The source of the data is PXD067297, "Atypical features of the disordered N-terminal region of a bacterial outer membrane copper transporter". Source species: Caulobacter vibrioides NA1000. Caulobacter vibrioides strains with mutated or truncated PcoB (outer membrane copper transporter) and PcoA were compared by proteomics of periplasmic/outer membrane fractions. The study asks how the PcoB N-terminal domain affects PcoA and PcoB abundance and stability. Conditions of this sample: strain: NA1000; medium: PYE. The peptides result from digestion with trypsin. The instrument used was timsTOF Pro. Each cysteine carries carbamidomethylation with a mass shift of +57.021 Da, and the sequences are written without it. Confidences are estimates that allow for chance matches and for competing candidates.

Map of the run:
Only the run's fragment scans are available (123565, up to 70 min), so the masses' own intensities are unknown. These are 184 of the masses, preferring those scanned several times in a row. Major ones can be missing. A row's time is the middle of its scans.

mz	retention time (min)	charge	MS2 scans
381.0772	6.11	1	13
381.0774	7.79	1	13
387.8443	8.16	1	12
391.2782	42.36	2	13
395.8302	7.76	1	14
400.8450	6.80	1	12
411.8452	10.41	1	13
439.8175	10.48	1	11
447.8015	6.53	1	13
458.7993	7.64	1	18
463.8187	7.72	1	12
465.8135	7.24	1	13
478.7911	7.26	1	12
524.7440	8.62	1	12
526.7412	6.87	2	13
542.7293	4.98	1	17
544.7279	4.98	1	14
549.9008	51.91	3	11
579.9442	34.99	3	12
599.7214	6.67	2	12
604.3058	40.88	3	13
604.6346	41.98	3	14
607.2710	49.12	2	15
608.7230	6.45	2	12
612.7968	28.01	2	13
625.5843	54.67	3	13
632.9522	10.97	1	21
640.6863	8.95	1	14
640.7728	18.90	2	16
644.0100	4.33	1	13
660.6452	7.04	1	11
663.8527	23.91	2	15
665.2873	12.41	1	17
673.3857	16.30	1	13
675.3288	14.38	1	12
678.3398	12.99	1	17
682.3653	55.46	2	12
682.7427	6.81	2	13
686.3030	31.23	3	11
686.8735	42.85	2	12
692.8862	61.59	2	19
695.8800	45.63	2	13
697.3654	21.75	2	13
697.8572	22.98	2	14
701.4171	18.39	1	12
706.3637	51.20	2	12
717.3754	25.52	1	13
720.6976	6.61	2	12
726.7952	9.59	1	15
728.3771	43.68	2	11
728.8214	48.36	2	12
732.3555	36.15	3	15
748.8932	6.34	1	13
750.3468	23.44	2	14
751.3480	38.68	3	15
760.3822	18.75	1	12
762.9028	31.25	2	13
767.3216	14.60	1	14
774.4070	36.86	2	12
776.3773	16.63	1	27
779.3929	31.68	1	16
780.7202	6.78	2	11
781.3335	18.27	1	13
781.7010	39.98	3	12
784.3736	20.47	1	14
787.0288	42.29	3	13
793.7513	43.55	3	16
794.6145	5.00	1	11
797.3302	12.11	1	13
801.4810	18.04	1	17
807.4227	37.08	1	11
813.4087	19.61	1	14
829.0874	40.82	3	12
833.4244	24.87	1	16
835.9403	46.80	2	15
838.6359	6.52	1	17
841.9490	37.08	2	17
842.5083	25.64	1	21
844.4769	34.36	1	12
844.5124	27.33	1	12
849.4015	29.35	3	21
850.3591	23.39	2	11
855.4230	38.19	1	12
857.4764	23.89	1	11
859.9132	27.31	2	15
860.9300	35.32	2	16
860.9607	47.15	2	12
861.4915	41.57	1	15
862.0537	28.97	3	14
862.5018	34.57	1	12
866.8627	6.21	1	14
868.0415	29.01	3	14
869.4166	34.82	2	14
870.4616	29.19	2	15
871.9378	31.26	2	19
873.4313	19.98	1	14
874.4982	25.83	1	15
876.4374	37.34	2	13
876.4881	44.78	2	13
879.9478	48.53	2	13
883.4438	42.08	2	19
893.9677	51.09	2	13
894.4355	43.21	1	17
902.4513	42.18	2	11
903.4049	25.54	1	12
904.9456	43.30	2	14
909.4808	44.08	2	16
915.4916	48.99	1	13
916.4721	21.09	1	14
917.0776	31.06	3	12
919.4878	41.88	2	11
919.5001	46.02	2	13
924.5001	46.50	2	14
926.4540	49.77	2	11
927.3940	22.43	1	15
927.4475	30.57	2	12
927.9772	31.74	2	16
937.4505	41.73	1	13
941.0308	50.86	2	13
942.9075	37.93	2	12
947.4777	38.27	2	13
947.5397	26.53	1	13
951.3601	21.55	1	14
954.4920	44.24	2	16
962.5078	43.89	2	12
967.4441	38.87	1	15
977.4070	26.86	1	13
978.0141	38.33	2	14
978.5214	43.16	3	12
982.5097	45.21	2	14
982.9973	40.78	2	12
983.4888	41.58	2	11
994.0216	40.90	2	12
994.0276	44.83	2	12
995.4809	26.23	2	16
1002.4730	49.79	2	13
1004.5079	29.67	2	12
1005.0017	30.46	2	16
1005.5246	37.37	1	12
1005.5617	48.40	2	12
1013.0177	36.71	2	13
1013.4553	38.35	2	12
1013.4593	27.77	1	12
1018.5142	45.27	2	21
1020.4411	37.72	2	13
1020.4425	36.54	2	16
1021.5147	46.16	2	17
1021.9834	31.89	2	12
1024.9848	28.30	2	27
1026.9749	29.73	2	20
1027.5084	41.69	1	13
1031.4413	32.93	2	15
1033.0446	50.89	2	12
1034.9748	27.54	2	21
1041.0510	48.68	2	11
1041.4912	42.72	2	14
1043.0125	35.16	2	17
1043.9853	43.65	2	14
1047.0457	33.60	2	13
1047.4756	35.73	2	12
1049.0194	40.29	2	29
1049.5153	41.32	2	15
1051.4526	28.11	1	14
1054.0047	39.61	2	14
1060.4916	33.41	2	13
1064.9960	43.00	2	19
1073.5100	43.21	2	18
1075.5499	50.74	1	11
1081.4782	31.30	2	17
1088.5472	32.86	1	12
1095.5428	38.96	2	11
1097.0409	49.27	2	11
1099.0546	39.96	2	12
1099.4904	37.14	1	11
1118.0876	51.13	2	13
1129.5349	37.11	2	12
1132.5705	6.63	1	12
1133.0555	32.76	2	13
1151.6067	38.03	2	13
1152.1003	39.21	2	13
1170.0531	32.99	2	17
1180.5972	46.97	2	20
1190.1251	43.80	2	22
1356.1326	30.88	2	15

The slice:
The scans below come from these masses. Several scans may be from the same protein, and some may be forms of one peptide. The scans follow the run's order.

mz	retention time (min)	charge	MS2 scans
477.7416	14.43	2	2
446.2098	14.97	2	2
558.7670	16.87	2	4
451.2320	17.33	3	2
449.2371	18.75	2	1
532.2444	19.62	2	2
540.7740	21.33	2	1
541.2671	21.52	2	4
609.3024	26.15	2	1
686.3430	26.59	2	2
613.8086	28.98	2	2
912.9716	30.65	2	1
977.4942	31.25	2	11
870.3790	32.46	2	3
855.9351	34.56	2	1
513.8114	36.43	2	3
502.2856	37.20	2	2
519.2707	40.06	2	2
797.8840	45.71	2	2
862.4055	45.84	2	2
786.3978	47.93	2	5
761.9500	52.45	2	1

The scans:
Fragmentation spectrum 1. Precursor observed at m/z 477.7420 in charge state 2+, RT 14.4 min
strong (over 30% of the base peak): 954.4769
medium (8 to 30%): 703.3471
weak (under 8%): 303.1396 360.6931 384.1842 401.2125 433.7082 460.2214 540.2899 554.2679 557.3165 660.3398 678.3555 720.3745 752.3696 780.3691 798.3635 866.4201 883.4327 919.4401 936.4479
Proposed peptide: AYYRPER
Estimated probability: 99%
Other candidates: none close
Protein: Peptidase, M16 family (CCNA_02721, A0A0H3CCX1)
Assignments: 360.6931 y5++ | 384.1842 y3-NH3 | 401.2125 y3 | 433.7082 y6-NH3++ | 540.2899 y4-NH3 | 554.2679 b4 | 557.3165 y4 | 703.3471 y5-NH3 | 720.3745 y5 | 752.3696 a6 | 780.3691 b6 | 866.4201 y6-NH3 | 883.4327 y6 | 954.4769 precursor

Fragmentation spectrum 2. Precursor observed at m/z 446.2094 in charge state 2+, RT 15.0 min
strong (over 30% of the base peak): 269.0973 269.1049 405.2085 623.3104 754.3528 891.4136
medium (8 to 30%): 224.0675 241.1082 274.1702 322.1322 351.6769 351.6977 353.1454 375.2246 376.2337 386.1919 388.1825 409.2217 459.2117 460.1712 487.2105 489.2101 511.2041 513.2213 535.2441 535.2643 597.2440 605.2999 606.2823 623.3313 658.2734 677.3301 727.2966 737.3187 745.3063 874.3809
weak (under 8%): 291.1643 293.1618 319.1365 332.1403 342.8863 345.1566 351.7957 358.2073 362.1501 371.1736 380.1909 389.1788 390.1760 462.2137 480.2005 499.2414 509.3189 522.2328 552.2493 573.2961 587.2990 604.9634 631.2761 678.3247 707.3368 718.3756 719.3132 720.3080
Proposed peptide: HMAFNGSK
Estimated probability: 99%
Other candidates: none close
Protein: Peptidase, M16 family (CCNA_02721, A0A0H3CCX1)
Assignments: 241.1082 a2 | 269.1049 b2 | 291.1643 y3 | 319.1365 internal FNG | 322.1322 b3-H2O | 388.1825 y4-NH3 | 390.1760 internal AFNG | 405.2085 y4 | 459.2117 a4 | 487.2105 b4 | 535.2441 y5-NH3 | 605.2999 y6-H2O | 606.2823 y6-NH3 | 623.3104 y6 | 658.2734 b6 | 727.2966 b7-H2O | 737.3187 y7-NH3 | 745.3063 b7 | 754.3528 y7 | 891.4136 precursor

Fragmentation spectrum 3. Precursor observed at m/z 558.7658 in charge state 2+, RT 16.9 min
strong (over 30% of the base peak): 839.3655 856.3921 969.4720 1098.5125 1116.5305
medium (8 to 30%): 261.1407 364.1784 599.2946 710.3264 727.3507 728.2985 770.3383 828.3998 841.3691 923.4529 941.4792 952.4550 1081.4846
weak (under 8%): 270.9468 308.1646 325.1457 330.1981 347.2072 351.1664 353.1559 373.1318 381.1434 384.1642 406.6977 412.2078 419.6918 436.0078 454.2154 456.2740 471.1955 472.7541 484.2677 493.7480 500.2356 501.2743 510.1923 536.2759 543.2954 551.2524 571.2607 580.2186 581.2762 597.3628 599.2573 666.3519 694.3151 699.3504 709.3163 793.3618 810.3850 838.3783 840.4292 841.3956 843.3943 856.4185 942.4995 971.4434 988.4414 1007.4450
Proposed peptide: KFAHDQELE
Estimated probability: 99%
Other candidates: none close
Protein: DUF1476 domain-containing protein (CCNA_02575, A0A0H3CAW0)
Assignments: 261.1407 y2 | 347.2072 b3 | 364.1784 b6++ | 373.1318 internal DQE | 419.6918 b7-H2O++ | 456.2740 a4 | 471.1955 internal FAHD | 484.2677 b4 | 500.2356 y4-H2O | 510.1923 internal HDQE | 581.2762 b5-H2O | 599.2946 b5 | 710.3264 b6-NH3 | 727.3507 b6 | 770.3383 y6 | 828.3998 a7 | 838.3783 b7-H2O | 839.3655 b7-NH3 | 841.3691 y7 | 856.3921 b7 | 941.4792 a8 | 952.4550 b8-NH3 | 969.4720 b8 | 988.4414 y8 | 1116.5305 precursor

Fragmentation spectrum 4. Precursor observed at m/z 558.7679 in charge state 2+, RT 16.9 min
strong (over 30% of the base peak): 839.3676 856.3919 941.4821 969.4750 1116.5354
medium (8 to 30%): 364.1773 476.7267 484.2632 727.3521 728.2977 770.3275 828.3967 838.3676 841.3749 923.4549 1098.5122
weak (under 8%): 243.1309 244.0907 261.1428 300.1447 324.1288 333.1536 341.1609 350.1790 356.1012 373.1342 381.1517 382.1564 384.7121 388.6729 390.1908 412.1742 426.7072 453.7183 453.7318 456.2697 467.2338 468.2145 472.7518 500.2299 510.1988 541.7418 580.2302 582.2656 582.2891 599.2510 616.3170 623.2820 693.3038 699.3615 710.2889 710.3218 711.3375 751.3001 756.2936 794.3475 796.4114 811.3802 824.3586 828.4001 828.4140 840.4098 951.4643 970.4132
The same precursor as scan 3 and at about the same time. The peaks in common include scan 3's b4, b6, b6++, b7, b8, y2, y6 and y7.
Proposed peptide: KFAHDQELE
Estimated probability: 99%
Other candidates: none close
Protein: DUF1476 domain-containing protein (CCNA_02575, A0A0H3CAW0)
Assignments: 243.1309 y2-H2O | 244.0907 internal DQ | 261.1428 y2 | 300.1447 b5++ | 324.1288 internal AHD | 364.1773 b6++ | 373.1342 internal DQE | 381.1517 internal HDQ | 390.1908 y3 | 456.2697 a4 | 467.2338 b4-NH3 | 476.7267 b8-NH3++ | 484.2632 b4 | 500.2299 y4-H2O | 582.2656 b5-NH3 | 710.3218 b6-NH3 | 727.3521 b6 | 770.3275 y6 | 828.3967 a7 | 838.3676 b7-H2O | 839.3676 b7-NH3 | 841.3749 y7 | 856.3919 b7 | 941.4821 a8 | 951.4643 b8-H2O | 969.4750 b8 | 970.4132 y8-H2O

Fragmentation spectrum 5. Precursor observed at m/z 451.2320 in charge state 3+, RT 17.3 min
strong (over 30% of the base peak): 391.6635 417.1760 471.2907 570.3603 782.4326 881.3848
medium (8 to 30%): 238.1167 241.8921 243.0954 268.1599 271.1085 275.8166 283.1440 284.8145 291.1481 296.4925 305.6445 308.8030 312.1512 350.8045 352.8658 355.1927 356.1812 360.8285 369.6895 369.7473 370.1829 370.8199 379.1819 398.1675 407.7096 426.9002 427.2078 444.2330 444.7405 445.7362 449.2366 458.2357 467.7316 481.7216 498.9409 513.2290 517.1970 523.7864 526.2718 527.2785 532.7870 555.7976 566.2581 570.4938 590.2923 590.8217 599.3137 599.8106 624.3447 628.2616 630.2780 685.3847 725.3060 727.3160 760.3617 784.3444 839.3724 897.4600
Proposed peptide: GPN[Deamidated]GKDPDVGPVAK
Estimated probability: 75%
Other candidates: none close
Protein: Peptidase, M16 family (CCNA_02721, A0A0H3CCX1), if the peptide is right
Assignments: 312.1512 internal PDV | 391.6635 b8++ | 449.2366 y9++ | 471.2907 y5 | 513.2290 internal PN[Deamidated]GKD | 532.7870 y11-H2O++ | 570.3603 y6 | 590.2923 y12-H2O++ | 599.3137 y12++ | 685.3847 y7 | 782.4326 y8 | 881.3848 b9 | 897.4600 y9

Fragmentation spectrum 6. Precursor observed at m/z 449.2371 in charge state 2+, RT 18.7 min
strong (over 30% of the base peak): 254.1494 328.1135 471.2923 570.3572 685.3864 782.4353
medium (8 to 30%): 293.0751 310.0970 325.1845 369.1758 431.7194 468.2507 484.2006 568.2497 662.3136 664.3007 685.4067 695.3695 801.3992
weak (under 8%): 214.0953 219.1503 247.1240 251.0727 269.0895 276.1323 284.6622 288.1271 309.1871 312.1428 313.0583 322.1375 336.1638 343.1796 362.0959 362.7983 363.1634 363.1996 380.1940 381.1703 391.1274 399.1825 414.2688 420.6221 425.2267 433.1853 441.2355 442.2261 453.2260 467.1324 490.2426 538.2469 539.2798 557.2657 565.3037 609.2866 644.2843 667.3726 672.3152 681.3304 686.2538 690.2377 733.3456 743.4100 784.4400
Proposed peptide: DPDVGPVAK
Estimated probability: 99%
Other candidates: none close
Protein: Peptidase, M16 family (CCNA_02721, A0A0H3CCX1)
Assignments: 254.1494 internal VGP | 325.1845 internal GPVA | 328.1135 b3 | 369.1758 internal PDVG | 414.2688 y4 | 471.2923 y5 | 484.2006 b5 | 570.3572 y6 | 662.3136 b7-H2O | 667.3726 y7-H2O | 685.3864 y7 | 733.3456 b8-H2O | 782.4353 y8

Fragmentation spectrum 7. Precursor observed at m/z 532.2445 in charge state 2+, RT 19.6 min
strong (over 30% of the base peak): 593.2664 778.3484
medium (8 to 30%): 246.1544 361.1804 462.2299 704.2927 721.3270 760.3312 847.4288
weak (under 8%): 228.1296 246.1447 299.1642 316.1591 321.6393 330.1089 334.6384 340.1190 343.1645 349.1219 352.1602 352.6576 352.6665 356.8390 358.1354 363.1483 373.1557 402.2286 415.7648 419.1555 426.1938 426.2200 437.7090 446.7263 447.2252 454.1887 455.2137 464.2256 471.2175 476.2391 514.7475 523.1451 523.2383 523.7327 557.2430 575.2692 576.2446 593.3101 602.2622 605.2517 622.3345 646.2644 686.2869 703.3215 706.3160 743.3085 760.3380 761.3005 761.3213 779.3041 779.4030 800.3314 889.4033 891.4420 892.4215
Proposed peptide: GDIGQMTDAR
Estimated probability: 99%
Other candidates: none close
Protein: ABC transporter substrate-binding protein (CCNA_02716, A0A0H3CCW7)
Assignments: 246.1544 y2 | 343.1645 b4 | 352.1602 y6-H2O++ | 352.6576 y6-NH3++ | 361.1804 y3 | 419.1555 internal MTDA | 437.7090 y8-NH3++ | 454.1887 b5-NH3 | 462.2299 y4 | 471.2175 b5 | 523.2383 precursor-H2O++ | 523.7327 precursor-NH3++ | 575.2692 y5-H2O | 576.2446 y5-NH3 | 593.2664 y5 | 602.2622 b6 | 686.2869 b7-NH3 | 703.3215 b7 | 704.2927 y6-NH3 | 721.3270 y6 | 760.3380 y7-H2O | 761.3213 y7-NH3 | 778.3484 y7 | 800.3314 b8-H2O | 891.4420 y8

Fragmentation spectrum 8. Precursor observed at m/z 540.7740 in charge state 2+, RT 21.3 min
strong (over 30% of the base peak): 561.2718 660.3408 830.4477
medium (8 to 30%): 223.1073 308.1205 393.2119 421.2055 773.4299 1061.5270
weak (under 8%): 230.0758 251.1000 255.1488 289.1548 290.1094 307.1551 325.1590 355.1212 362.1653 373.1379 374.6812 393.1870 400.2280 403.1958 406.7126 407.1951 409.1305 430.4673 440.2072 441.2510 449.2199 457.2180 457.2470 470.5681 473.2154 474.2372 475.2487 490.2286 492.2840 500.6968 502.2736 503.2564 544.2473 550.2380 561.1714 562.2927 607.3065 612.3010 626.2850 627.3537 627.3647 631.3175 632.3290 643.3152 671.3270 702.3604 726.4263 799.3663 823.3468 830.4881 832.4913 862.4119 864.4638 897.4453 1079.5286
Proposed peptide: SYGIVSANGGR
Estimated probability: 99%
Other candidates: none close
Protein: ABC transporter substrate-binding protein (CCNA_02716, A0A0H3CCW7)
Assignments: 223.1073 a2 | 251.1000 b2 | 290.1094 b3-H2O | 308.1205 b3 | 393.2119 a4 | 403.1958 b4-H2O | 421.2055 b4 | 457.2180 y5-NH3 | 474.2372 y5 | 502.2736 b5-H2O | 544.2473 y6-NH3 | 561.2718 y6 | 607.3065 b6 | 643.3152 y7-NH3 | 660.3408 y7 | 773.4299 y8 | 830.4477 y9
Further peaks fit a co-eluting peptide: EKPQEGEVVAVGPGAR [z=3] - 400.2280 y4 | 457.2470 y5 | 612.3010 b5 | 627.3537 y7 | 726.4263 y8

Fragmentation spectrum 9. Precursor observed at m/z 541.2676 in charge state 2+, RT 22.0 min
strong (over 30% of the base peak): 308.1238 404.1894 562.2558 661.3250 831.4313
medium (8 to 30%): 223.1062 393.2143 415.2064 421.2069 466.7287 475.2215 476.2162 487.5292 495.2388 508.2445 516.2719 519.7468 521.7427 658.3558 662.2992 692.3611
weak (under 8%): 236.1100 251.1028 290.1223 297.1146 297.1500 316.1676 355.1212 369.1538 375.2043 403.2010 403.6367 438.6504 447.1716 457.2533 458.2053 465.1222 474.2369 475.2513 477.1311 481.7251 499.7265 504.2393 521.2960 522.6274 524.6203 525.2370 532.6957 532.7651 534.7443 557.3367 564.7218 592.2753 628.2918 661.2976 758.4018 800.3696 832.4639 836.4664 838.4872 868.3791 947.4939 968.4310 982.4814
Relative to scan 8, the neutral mass is about 0.99 Da heavier. Shared peaks include scan 8's b2, b3 and b4. Moved by the same mass: scan 8's y5 to 475.2215, y6 to 562.2558, y7 to 661.3250, y9 to 831.4313.
Proposed peptide: SYGIVSAN[Deamidated]GGR
Estimated probability: 90%
Other candidates: none close
Protein: ABC transporter substrate-binding protein (CCNA_02716, A0A0H3CCW7)
Assignments: 223.1062 a2 | 251.1028 b2 | 308.1238 b3 | 393.2143 a4 | 403.2010 b4-H2O | 404.1894 y4 | 421.2069 b4 | 458.2053 y5-NH3 | 475.2215 y5 | 562.2558 y6 | 661.3250 y7 | 831.4313 y9

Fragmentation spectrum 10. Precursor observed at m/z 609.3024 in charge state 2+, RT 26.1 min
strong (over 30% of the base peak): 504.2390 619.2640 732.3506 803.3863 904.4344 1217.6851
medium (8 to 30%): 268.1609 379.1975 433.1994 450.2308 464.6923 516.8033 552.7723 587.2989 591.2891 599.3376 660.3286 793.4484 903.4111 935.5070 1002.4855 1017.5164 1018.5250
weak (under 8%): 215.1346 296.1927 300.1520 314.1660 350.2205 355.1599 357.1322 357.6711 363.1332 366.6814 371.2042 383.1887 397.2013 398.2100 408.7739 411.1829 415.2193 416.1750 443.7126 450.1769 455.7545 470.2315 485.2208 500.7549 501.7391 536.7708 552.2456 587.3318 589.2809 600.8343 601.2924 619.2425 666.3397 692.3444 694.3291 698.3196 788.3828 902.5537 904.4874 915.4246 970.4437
Proposed peptide: EALTALDAEQ[Deamidated]R
Estimated probability: 95%
Other candidates: none close
Protein: Peptidase, M16 family (CCNA_02721, A0A0H3CCX1)
Assignments: 300.1520 internal ALD | 314.1660 b3 | 357.6711 y6-H2O++ | 366.6814 y6++ | 397.2013 b4-H2O | 415.2193 b4 | 416.1750 y3-NH3 | 433.1994 y3 | 443.7126 y8-H2O++ | 500.7549 y9-NH3++ | 504.2390 y4 | 599.3376 b6 | 619.2640 y5 | 732.3506 y6 | 803.3863 y7 | 904.4344 y8 | 1017.5164 y9 | 1018.5250 y9 iso1

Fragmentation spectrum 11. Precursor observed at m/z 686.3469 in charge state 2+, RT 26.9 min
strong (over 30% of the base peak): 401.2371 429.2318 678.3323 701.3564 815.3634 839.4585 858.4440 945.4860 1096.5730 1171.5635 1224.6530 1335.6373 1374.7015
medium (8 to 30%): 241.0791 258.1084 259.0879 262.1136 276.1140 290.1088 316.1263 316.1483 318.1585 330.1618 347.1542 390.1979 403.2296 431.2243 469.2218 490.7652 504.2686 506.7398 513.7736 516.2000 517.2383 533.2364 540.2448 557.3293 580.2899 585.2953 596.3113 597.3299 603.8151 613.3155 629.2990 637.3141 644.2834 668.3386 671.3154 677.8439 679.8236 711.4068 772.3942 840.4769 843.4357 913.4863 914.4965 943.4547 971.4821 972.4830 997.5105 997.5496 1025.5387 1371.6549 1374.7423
Proposed peptide: VTDLKPGQWAQE
Estimated probability: 99%
Other candidates: none close
Protein: Peptidase, M16 family (CCNA_02721, A0A0H3CCX1)
Assignments: 258.1084 y2-H2O | 259.0879 y2-NH3 | 276.1140 y2 | 316.1483 b3 | 330.1618 internal TDL | 347.1542 y3 | 401.2371 a4 | 429.2318 b4 | 504.2686 b9-H2O++ | 516.2000 y4-NH3 | 533.2364 y4 | 557.3293 b5 | 603.8151 b11-H2O++ | 677.8439 precursor-NH3++ | 711.4068 b7 | 815.3634 y7 | 839.4585 b8 | 943.4547 y8 | 1025.5387 b9 | 1096.5730 b10 | 1171.5635 y10 | 1224.6530 b11

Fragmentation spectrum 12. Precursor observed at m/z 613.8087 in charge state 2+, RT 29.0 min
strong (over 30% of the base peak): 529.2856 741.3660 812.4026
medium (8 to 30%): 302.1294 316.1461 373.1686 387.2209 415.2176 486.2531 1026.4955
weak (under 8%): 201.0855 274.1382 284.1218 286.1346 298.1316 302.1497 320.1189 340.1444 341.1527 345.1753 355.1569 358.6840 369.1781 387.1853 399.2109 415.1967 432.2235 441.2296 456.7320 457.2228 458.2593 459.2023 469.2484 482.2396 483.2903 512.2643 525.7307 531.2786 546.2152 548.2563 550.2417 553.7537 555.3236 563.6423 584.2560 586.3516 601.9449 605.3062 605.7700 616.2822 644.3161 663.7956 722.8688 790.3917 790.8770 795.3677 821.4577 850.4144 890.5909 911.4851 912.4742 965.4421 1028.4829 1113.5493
Proposed peptide: LSDVAPDPAWR
Estimated probability: 99%
Other candidates: none close
Protein: Peptidase, M16 family (CCNA_02721, A0A0H3CCX1)
Assignments: 284.1218 internal APD | 316.1461 b3 | 373.1686 internal SDVA | 387.2209 a4 | 415.2176 b4 | 458.2593 a5 | 486.2531 b5 | 512.2643 y4-NH3 | 529.2856 y4 | 548.2563 y10-H2O++ | 605.3062 precursor-NH3++ | 644.3161 y5 | 741.3660 y6 | 795.3677 y7-NH3 | 812.4026 y7 | 911.4851 y8 | 1026.4955 y9

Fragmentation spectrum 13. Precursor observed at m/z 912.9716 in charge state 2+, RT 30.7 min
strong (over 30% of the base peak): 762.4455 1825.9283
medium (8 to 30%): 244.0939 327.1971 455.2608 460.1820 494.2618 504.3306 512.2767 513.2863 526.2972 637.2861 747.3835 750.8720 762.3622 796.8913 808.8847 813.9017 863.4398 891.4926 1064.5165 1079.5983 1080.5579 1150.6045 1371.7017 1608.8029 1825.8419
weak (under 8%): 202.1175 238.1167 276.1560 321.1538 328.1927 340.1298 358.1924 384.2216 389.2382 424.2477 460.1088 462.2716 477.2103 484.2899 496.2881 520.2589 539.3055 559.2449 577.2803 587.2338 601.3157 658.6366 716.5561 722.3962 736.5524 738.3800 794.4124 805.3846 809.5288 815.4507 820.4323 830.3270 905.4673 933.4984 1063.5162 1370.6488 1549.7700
Proposed peptide: VVQQGYATSEPYLIEK
Estimated probability: 99%
Other candidates: none close
Protein: ABC transporter substrate-binding protein (CCNA_02716, A0A0H3CCW7)
Assignments: 276.1560 y2 | 327.1971 b3 | 389.2382 y3 | 455.2608 b4 | 477.2103 internal QQGY | 484.2899 a5 | 512.2767 b5 | 762.4455 y6 | 805.3846 y14-NH3++ | 813.9017 y14++ | 863.4398 y15++ | 891.4926 y7 | 1063.5162 b10 | 1150.6045 y10 | 1549.7700 b14 | 1608.8029 y14-H2O

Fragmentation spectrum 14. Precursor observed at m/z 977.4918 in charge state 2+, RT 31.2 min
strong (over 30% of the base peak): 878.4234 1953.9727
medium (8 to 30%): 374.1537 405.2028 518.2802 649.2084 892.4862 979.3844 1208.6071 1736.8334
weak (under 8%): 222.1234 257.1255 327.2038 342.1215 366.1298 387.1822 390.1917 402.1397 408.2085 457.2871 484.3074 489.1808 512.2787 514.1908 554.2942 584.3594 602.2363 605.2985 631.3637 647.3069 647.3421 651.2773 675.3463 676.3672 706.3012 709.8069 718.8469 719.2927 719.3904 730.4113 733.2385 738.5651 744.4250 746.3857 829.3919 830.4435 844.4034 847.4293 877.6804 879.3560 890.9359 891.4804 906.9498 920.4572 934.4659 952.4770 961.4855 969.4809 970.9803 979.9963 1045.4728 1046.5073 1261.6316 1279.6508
Against scan 13, this peptide measures about 129.04 Da heavier. The peaks in common include that scan's b3 and b5. Moved by the same mass, divided by the ion's charge: scan 13's y2 to 405.2028 (y3 here), y3 to 518.2802 (y4 here), y6 to 891.4804 (y7 here), y10 to 1279.6508 (y11 here), y14++ to 878.4234 (y15++ here).
Proposed peptide: VVQQGYATSEPYLIEKE
Estimated probability: 99%
Other candidates: none close
Protein: ABC transporter substrate-binding protein (CCNA_02716, A0A0H3CCW7)
Assignments: 327.2038 b3 | 387.1822 y3-H2O | 405.2028 y3 | 512.2787 b5 | 518.2802 y4 | 631.3637 y5 | 675.3463 b6 | 744.4250 internal PYLIEK | 746.3857 b7 | 847.4293 b8 | 878.4234 y15++ | 891.4804 y7 | 934.4659 b9 | 1208.6071 y10 | 1261.6316 y11-H2O | 1279.6508 y11 | 1953.9727 precursor

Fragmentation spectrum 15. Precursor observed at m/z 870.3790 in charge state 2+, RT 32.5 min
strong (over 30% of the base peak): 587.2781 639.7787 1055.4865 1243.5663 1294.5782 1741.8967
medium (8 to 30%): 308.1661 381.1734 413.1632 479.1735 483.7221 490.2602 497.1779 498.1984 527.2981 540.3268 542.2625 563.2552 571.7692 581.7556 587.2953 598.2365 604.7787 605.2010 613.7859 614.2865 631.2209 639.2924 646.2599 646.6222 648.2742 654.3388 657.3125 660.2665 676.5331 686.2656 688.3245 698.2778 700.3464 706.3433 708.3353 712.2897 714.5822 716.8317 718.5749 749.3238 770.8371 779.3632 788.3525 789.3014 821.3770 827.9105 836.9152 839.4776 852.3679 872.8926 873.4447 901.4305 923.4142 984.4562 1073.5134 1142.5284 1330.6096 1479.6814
Proposed peptide: HGLAFGADTNASTSFDE
Estimated probability: 80%
Other candidates: none close
Protein: Peptidase, M16 family (CCNA_02721, A0A0H3CCX1), if the peptide is right
Assignments: 308.1661 b3 | 479.1735 y4-H2O | 483.7221 b10-H2O++ | 497.1779 y4 | 563.2552 b12-NH3++ | 571.7692 b12++ | 598.2365 y5 | 613.7859 b13-NH3++ | 614.2865 b13-NH3++ iso1 | 654.3388 b7 | 788.3525 b16-NH3++ | 984.4562 b10 | 1055.4865 b11 | 1142.5284 b12 | 1243.5663 b13 | 1330.6096 b14

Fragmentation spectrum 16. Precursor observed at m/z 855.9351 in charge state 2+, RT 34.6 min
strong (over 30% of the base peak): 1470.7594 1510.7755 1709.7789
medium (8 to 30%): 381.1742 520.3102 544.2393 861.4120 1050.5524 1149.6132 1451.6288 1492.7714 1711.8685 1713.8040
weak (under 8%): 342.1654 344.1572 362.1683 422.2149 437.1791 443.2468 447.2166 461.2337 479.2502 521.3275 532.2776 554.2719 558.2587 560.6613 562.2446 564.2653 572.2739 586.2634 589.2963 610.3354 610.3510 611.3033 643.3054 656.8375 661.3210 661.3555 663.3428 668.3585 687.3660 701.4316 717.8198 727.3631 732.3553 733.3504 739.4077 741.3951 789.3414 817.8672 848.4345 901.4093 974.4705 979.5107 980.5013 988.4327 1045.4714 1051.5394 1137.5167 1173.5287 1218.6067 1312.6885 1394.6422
Proposed peptide: AEPTYVAGDTSVPYLK
Estimated probability: 90%
Other candidates: none close
Protein: Translocation and assembly module subunit TamA (CCNA_01675, A0A0H3C7Z3)
Assignments: 344.1572 internal PTY-H2O | 362.1683 internal PTY | 381.1742 b4-H2O | 520.3102 y4 | 532.2776 internal PTYVA | 544.2393 b5-H2O | 562.2446 b5 | 589.2963 internal PTYVAG | 643.3054 b6-H2O | 656.8375 y12++ | 661.3210 b6 | 732.3553 b7 | 979.5107 y9 | 1050.5524 y10 | 1149.6132 y11 | 1173.5287 b12-H2O | 1312.6885 y12 | 1492.7714 y14-H2O | 1510.7755 y14

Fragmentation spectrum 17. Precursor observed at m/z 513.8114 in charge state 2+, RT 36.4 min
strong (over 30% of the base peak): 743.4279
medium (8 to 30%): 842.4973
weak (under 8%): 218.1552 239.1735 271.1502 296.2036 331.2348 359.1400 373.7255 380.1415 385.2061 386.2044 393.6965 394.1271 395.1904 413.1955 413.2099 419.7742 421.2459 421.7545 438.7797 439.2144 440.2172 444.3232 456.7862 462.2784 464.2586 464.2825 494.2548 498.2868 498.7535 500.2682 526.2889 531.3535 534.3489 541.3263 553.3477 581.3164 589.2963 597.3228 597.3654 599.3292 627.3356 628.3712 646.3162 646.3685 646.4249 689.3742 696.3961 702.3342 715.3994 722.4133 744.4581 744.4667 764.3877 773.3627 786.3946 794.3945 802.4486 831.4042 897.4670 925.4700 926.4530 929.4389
Proposed peptide: ALVPDSLIAK
Estimated probability: 99%
Other candidates: none close
Protein: ABC transporter substrate-binding protein (CCNA_02716, A0A0H3CCW7)
Assignments: 331.2348 y3 | 421.7545 y8++ | 444.3232 y4 | 526.2889 internal PDSLI | 531.3535 y5 | 597.3228 internal PDSLIA | 628.3712 y6-H2O | 646.3685 y6 | 696.3961 b7 | 743.4279 y7 | 842.4973 y8

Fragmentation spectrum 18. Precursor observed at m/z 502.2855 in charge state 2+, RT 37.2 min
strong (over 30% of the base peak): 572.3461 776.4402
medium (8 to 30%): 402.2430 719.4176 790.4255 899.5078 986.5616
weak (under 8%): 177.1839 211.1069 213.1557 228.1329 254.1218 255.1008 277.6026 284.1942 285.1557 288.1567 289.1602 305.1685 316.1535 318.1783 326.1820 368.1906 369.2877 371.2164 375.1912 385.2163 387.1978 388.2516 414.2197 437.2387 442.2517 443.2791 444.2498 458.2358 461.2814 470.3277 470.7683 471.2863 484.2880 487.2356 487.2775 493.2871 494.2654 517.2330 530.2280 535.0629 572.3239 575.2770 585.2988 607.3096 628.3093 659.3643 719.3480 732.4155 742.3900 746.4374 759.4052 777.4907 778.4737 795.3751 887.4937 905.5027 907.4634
Proposed peptide: NLGFAVLNR
Estimated probability: 99%
Other candidates: none close
Protein: Peptidase, M16 family (CCNA_02721, A0A0H3CCX1)
Assignments: 211.1069 b2-NH3 | 228.1329 b2 | 284.1942 internal AVL | 285.1557 b3 | 289.1602 y2 | 318.1783 internal LGF | 385.2163 y3-NH3 | 402.2430 y3 | 484.2880 y4-NH3 | 493.2871 precursor-H2O++ | 572.3461 y5 | 585.2988 b6-NH3 | 719.4176 y6 | 759.4052 y7-NH3 | 776.4402 y7

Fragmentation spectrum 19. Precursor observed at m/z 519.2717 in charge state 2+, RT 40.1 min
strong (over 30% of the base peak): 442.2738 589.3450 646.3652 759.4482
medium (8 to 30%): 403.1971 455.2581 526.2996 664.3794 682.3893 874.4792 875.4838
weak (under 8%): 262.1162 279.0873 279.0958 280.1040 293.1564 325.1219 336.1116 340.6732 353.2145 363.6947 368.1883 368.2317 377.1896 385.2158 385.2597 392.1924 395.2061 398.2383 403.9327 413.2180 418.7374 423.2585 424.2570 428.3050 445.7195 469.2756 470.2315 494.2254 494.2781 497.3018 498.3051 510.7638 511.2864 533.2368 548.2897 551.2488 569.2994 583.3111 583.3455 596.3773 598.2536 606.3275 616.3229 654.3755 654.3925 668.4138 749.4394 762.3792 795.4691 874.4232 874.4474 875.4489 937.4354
Proposed peptide: YDLGFGPIR
Estimated probability: 99%
Other candidates: none close
Protein: Translocation and assembly module subunit TamA (CCNA_01675, A0A0H3C7Z3)
Assignments: 262.1162 internal GFG | 279.0958 b2 | 368.2317 y3-NH3 | 385.2597 y3 | 442.2738 y4 | 510.7638 precursor-NH3++ | 589.3450 y5 | 646.3652 y6 | 759.4482 y7 | 874.4792 y8

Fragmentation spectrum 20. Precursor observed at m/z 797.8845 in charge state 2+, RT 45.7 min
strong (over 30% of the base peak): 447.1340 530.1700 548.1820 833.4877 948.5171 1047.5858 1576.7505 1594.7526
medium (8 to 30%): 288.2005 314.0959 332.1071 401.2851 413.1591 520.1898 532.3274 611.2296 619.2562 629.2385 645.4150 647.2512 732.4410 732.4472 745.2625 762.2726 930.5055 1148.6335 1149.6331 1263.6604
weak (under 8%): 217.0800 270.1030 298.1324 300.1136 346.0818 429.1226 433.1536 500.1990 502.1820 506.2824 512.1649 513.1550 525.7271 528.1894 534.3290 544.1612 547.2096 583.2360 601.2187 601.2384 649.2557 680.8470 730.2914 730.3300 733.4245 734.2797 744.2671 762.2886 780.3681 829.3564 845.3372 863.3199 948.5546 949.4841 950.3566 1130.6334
Proposed peptide: TDDDTVDTSLMLLR
Estimated probability: 99%
Other candidates: none close
Protein: Peptidase, M16 family (CCNA_02721, A0A0H3CCX1)
Assignments: 217.0800 b2 | 288.2005 y2 | 314.0959 b3-H2O | 332.1071 b3 | 401.2851 y3 | 429.1226 b4-H2O | 447.1340 b4 | 520.1898 a5 | 530.1700 b5-H2O | 532.3274 y4 | 548.1820 b5 | 619.2562 a6 | 629.2385 b6-H2O | 645.4150 y5 | 647.2512 b6 | 680.8470 y12-H2O++ | 732.4410 y6 | 734.2797 a7 | 744.2671 b7-H2O | 762.2726 b7 | 833.4877 y7 | 863.3199 b8 | 930.5055 y8-H2O | 948.5171 y8 | 950.3566 b9 | 1047.5858 y9 | 1130.6334 y10-H2O | 1148.6335 y10 | 1263.6604 y11 | 1594.7526 precursor

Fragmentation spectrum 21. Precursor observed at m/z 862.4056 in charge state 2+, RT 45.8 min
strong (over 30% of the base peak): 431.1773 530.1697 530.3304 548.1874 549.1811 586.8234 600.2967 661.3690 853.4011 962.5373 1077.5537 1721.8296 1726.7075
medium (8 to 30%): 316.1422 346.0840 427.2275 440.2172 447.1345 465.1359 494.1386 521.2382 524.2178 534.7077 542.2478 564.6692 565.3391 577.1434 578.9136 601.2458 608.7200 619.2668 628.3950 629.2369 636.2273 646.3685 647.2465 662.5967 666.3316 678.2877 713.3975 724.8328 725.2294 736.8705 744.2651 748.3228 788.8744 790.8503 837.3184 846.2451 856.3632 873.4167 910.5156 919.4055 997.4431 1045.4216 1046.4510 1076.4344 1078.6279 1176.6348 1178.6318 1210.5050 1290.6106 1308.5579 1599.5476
Relative to scan 20, the neutral mass is about 129.04 Da heavier. Shared peaks include scan 20's b4, b5 and b6. Shifted by that mass: scan 20's y3 to 530.3304 (y4 here), y4 to 661.3690 (y5 here), y7 to 962.5373 (y8 here), y8 to 1077.5537 (y9 here), y9 to 1176.6348 (y10 here).
Proposed peptide: TDDDTVDTSLMLLRE
Estimated probability: 99%
Other candidates: none close
Protein: Peptidase, M16 family (CCNA_02721, A0A0H3CCX1)
Assignments: 431.1773 internal DDTV | 447.1345 b4 | 530.1697 b5-H2O | 530.3304 y4 | 548.1874 b5 | 629.2369 b6-H2O | 647.2465 b6 | 661.3690 y5 | 744.2651 b7-H2O | 788.8744 b14++ | 853.4011 precursor-H2O++ | 962.5373 y8 | 1045.4216 b10-H2O | 1077.5537 y9 | 1176.6348 y10

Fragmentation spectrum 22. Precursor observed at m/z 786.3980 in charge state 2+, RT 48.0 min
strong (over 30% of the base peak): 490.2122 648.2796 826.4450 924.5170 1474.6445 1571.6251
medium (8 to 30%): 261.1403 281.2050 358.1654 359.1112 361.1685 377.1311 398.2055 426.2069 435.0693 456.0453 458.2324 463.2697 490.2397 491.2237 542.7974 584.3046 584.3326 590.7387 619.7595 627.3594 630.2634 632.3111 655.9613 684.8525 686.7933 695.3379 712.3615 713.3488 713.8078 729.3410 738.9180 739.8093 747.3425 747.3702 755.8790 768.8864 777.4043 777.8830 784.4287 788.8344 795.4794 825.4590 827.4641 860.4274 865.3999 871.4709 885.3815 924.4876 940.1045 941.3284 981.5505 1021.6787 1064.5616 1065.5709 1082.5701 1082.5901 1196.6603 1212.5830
Proposed peptide: TPSLANQLVGTLGDGE
Estimated probability: 90%
Other candidates: none close
Protein: Peptidase, M16 family (CCNA_02721, A0A0H3CCX1)
Assignments: 377.1311 y4 | 490.2122 y5 | 584.3046 b6 | 630.2634 y7-H2O | 648.2796 y7 | 695.3379 b7-NH3 | 712.3615 b7 | 729.3410 y8-H2O | 747.3425 y8 | 777.4043 precursor-H2O++ | 777.8830 precursor-NH3++ | 825.4590 b8 | 860.4274 y9 | 924.5170 b9 | 981.5505 b10 | 1064.5616 b11-H2O | 1065.5709 b11-NH3 | 1082.5901 b11

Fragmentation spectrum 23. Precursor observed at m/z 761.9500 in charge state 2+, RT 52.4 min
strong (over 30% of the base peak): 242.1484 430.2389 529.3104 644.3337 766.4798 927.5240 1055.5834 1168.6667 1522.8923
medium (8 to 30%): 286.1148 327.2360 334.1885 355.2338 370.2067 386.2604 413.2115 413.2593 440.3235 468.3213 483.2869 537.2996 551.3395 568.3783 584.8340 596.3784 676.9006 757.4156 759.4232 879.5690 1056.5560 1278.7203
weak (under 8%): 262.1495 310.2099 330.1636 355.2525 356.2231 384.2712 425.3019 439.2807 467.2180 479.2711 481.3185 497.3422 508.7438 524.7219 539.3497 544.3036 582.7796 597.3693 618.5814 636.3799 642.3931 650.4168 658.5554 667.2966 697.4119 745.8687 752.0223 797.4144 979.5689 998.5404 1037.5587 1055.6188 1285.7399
Proposed peptide: LGAILGAGLLDVPASR
Estimated probability: 99%
Other candidates: none close
Protein: Translocation and assembly module subunit TamA (CCNA_01675, A0A0H3C7Z3)
Assignments: 242.1484 b3 | 262.1495 y2 | 327.2360 a4 | 355.2338 b4 | 413.2115 y4-NH3 | 430.2389 y4 | 440.3235 a5 | 468.3213 b5 | 529.3104 y5 | 568.3783 a7 | 584.8340 y12++ | 596.3784 b7 | 644.3337 y6 | 676.9006 y14++ | 757.4156 y7 | 766.4798 b9 | 879.5690 b10 | 927.5240 y9 | 1037.5587 y11-H2O | 1055.5834 y11 | 1168.6667 y12 | 1522.8923 precursor

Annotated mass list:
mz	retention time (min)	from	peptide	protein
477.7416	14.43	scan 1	AYYRPER	Peptidase, M16 family (A0A0H3CCX1)
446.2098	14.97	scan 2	HMAFNGSK	Peptidase, M16 family (A0A0H3CCX1)
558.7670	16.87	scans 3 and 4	KFAHDQELE	DUF1476 domain-containing protein (A0A0H3CAW0)
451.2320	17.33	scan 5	GPN[Deamidated]GKDPDVGPVAK (uncertain)	Peptidase, M16 family (A0A0H3CCX1), if the peptide is right
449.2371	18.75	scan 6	DPDVGPVAK	Peptidase, M16 family (A0A0H3CCX1)
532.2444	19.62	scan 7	GDIGQMTDAR	ABC transporter substrate-binding protein (A0A0H3CCW7)
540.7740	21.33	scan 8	SYGIVSANGGR	ABC transporter substrate-binding protein (A0A0H3CCW7)
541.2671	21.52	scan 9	SYGIVSAN[Deamidated]GGR	ABC transporter substrate-binding protein (A0A0H3CCW7)
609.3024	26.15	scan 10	EALTALDAEQ[Deamidated]R	Peptidase, M16 family (A0A0H3CCX1)
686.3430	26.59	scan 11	VTDLKPGQWAQE	Peptidase, M16 family (A0A0H3CCX1)
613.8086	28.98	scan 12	LSDVAPDPAWR	Peptidase, M16 family (A0A0H3CCX1)
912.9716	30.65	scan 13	VVQQGYATSEPYLIEK	ABC transporter substrate-binding protein (A0A0H3CCW7)
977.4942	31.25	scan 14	VVQQGYATSEPYLIEKE	ABC transporter substrate-binding protein (A0A0H3CCW7)
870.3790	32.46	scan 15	HGLAFGADTNASTSFDE (uncertain)	Peptidase, M16 family (A0A0H3CCX1), if the peptide is right
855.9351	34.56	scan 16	AEPTYVAGDTSVPYLK	Translocation and assembly module subunit TamA (A0A0H3C7Z3)
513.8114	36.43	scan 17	ALVPDSLIAK	ABC transporter substrate-binding protein (A0A0H3CCW7)
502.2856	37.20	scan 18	NLGFAVLNR	Peptidase, M16 family (A0A0H3CCX1)
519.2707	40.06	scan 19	YDLGFGPIR	Translocation and assembly module subunit TamA (A0A0H3C7Z3)
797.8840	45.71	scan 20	TDDDTVDTSLMLLR	Peptidase, M16 family (A0A0H3CCX1)
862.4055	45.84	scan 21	TDDDTVDTSLMLLRE	Peptidase, M16 family (A0A0H3CCX1)
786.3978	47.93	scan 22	TPSLANQLVGTLGDGE	Peptidase, M16 family (A0A0H3CCX1)
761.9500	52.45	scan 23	LGAILGAGLLDVPASR	Translocation and assembly module subunit TamA (A0A0H3C7Z3)

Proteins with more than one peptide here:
- Scans 1, 2, 6, 10, 11, 12, 18, 20, 21 and 22: 10 peptides of Peptidase, M16 family (CCNA_02721, A0A0H3CCX1). These scans cover residues 54-76, 124-131, 171-185, 258-264, 298-306, 348-356, 399-409 and 444-459 of its 976 residues. Scans 5 and 15 may belong here too.
- Scans 7, 8, 9, 13, 14 and 17: 5 peptides of ABC transporter substrate-binding protein (CCNA_02716, A0A0H3CCW7). These scans cover residues 182-198, 220-229 and 281-301 of its 334 residues.
- Scans 16, 19 and 23: 3 peptides of Translocation and assembly module subunit TamA (CCNA_01675, A0A0H3C7Z3). These scans cover residues 425-440, 465-480 and 560-568 of its 594 residues.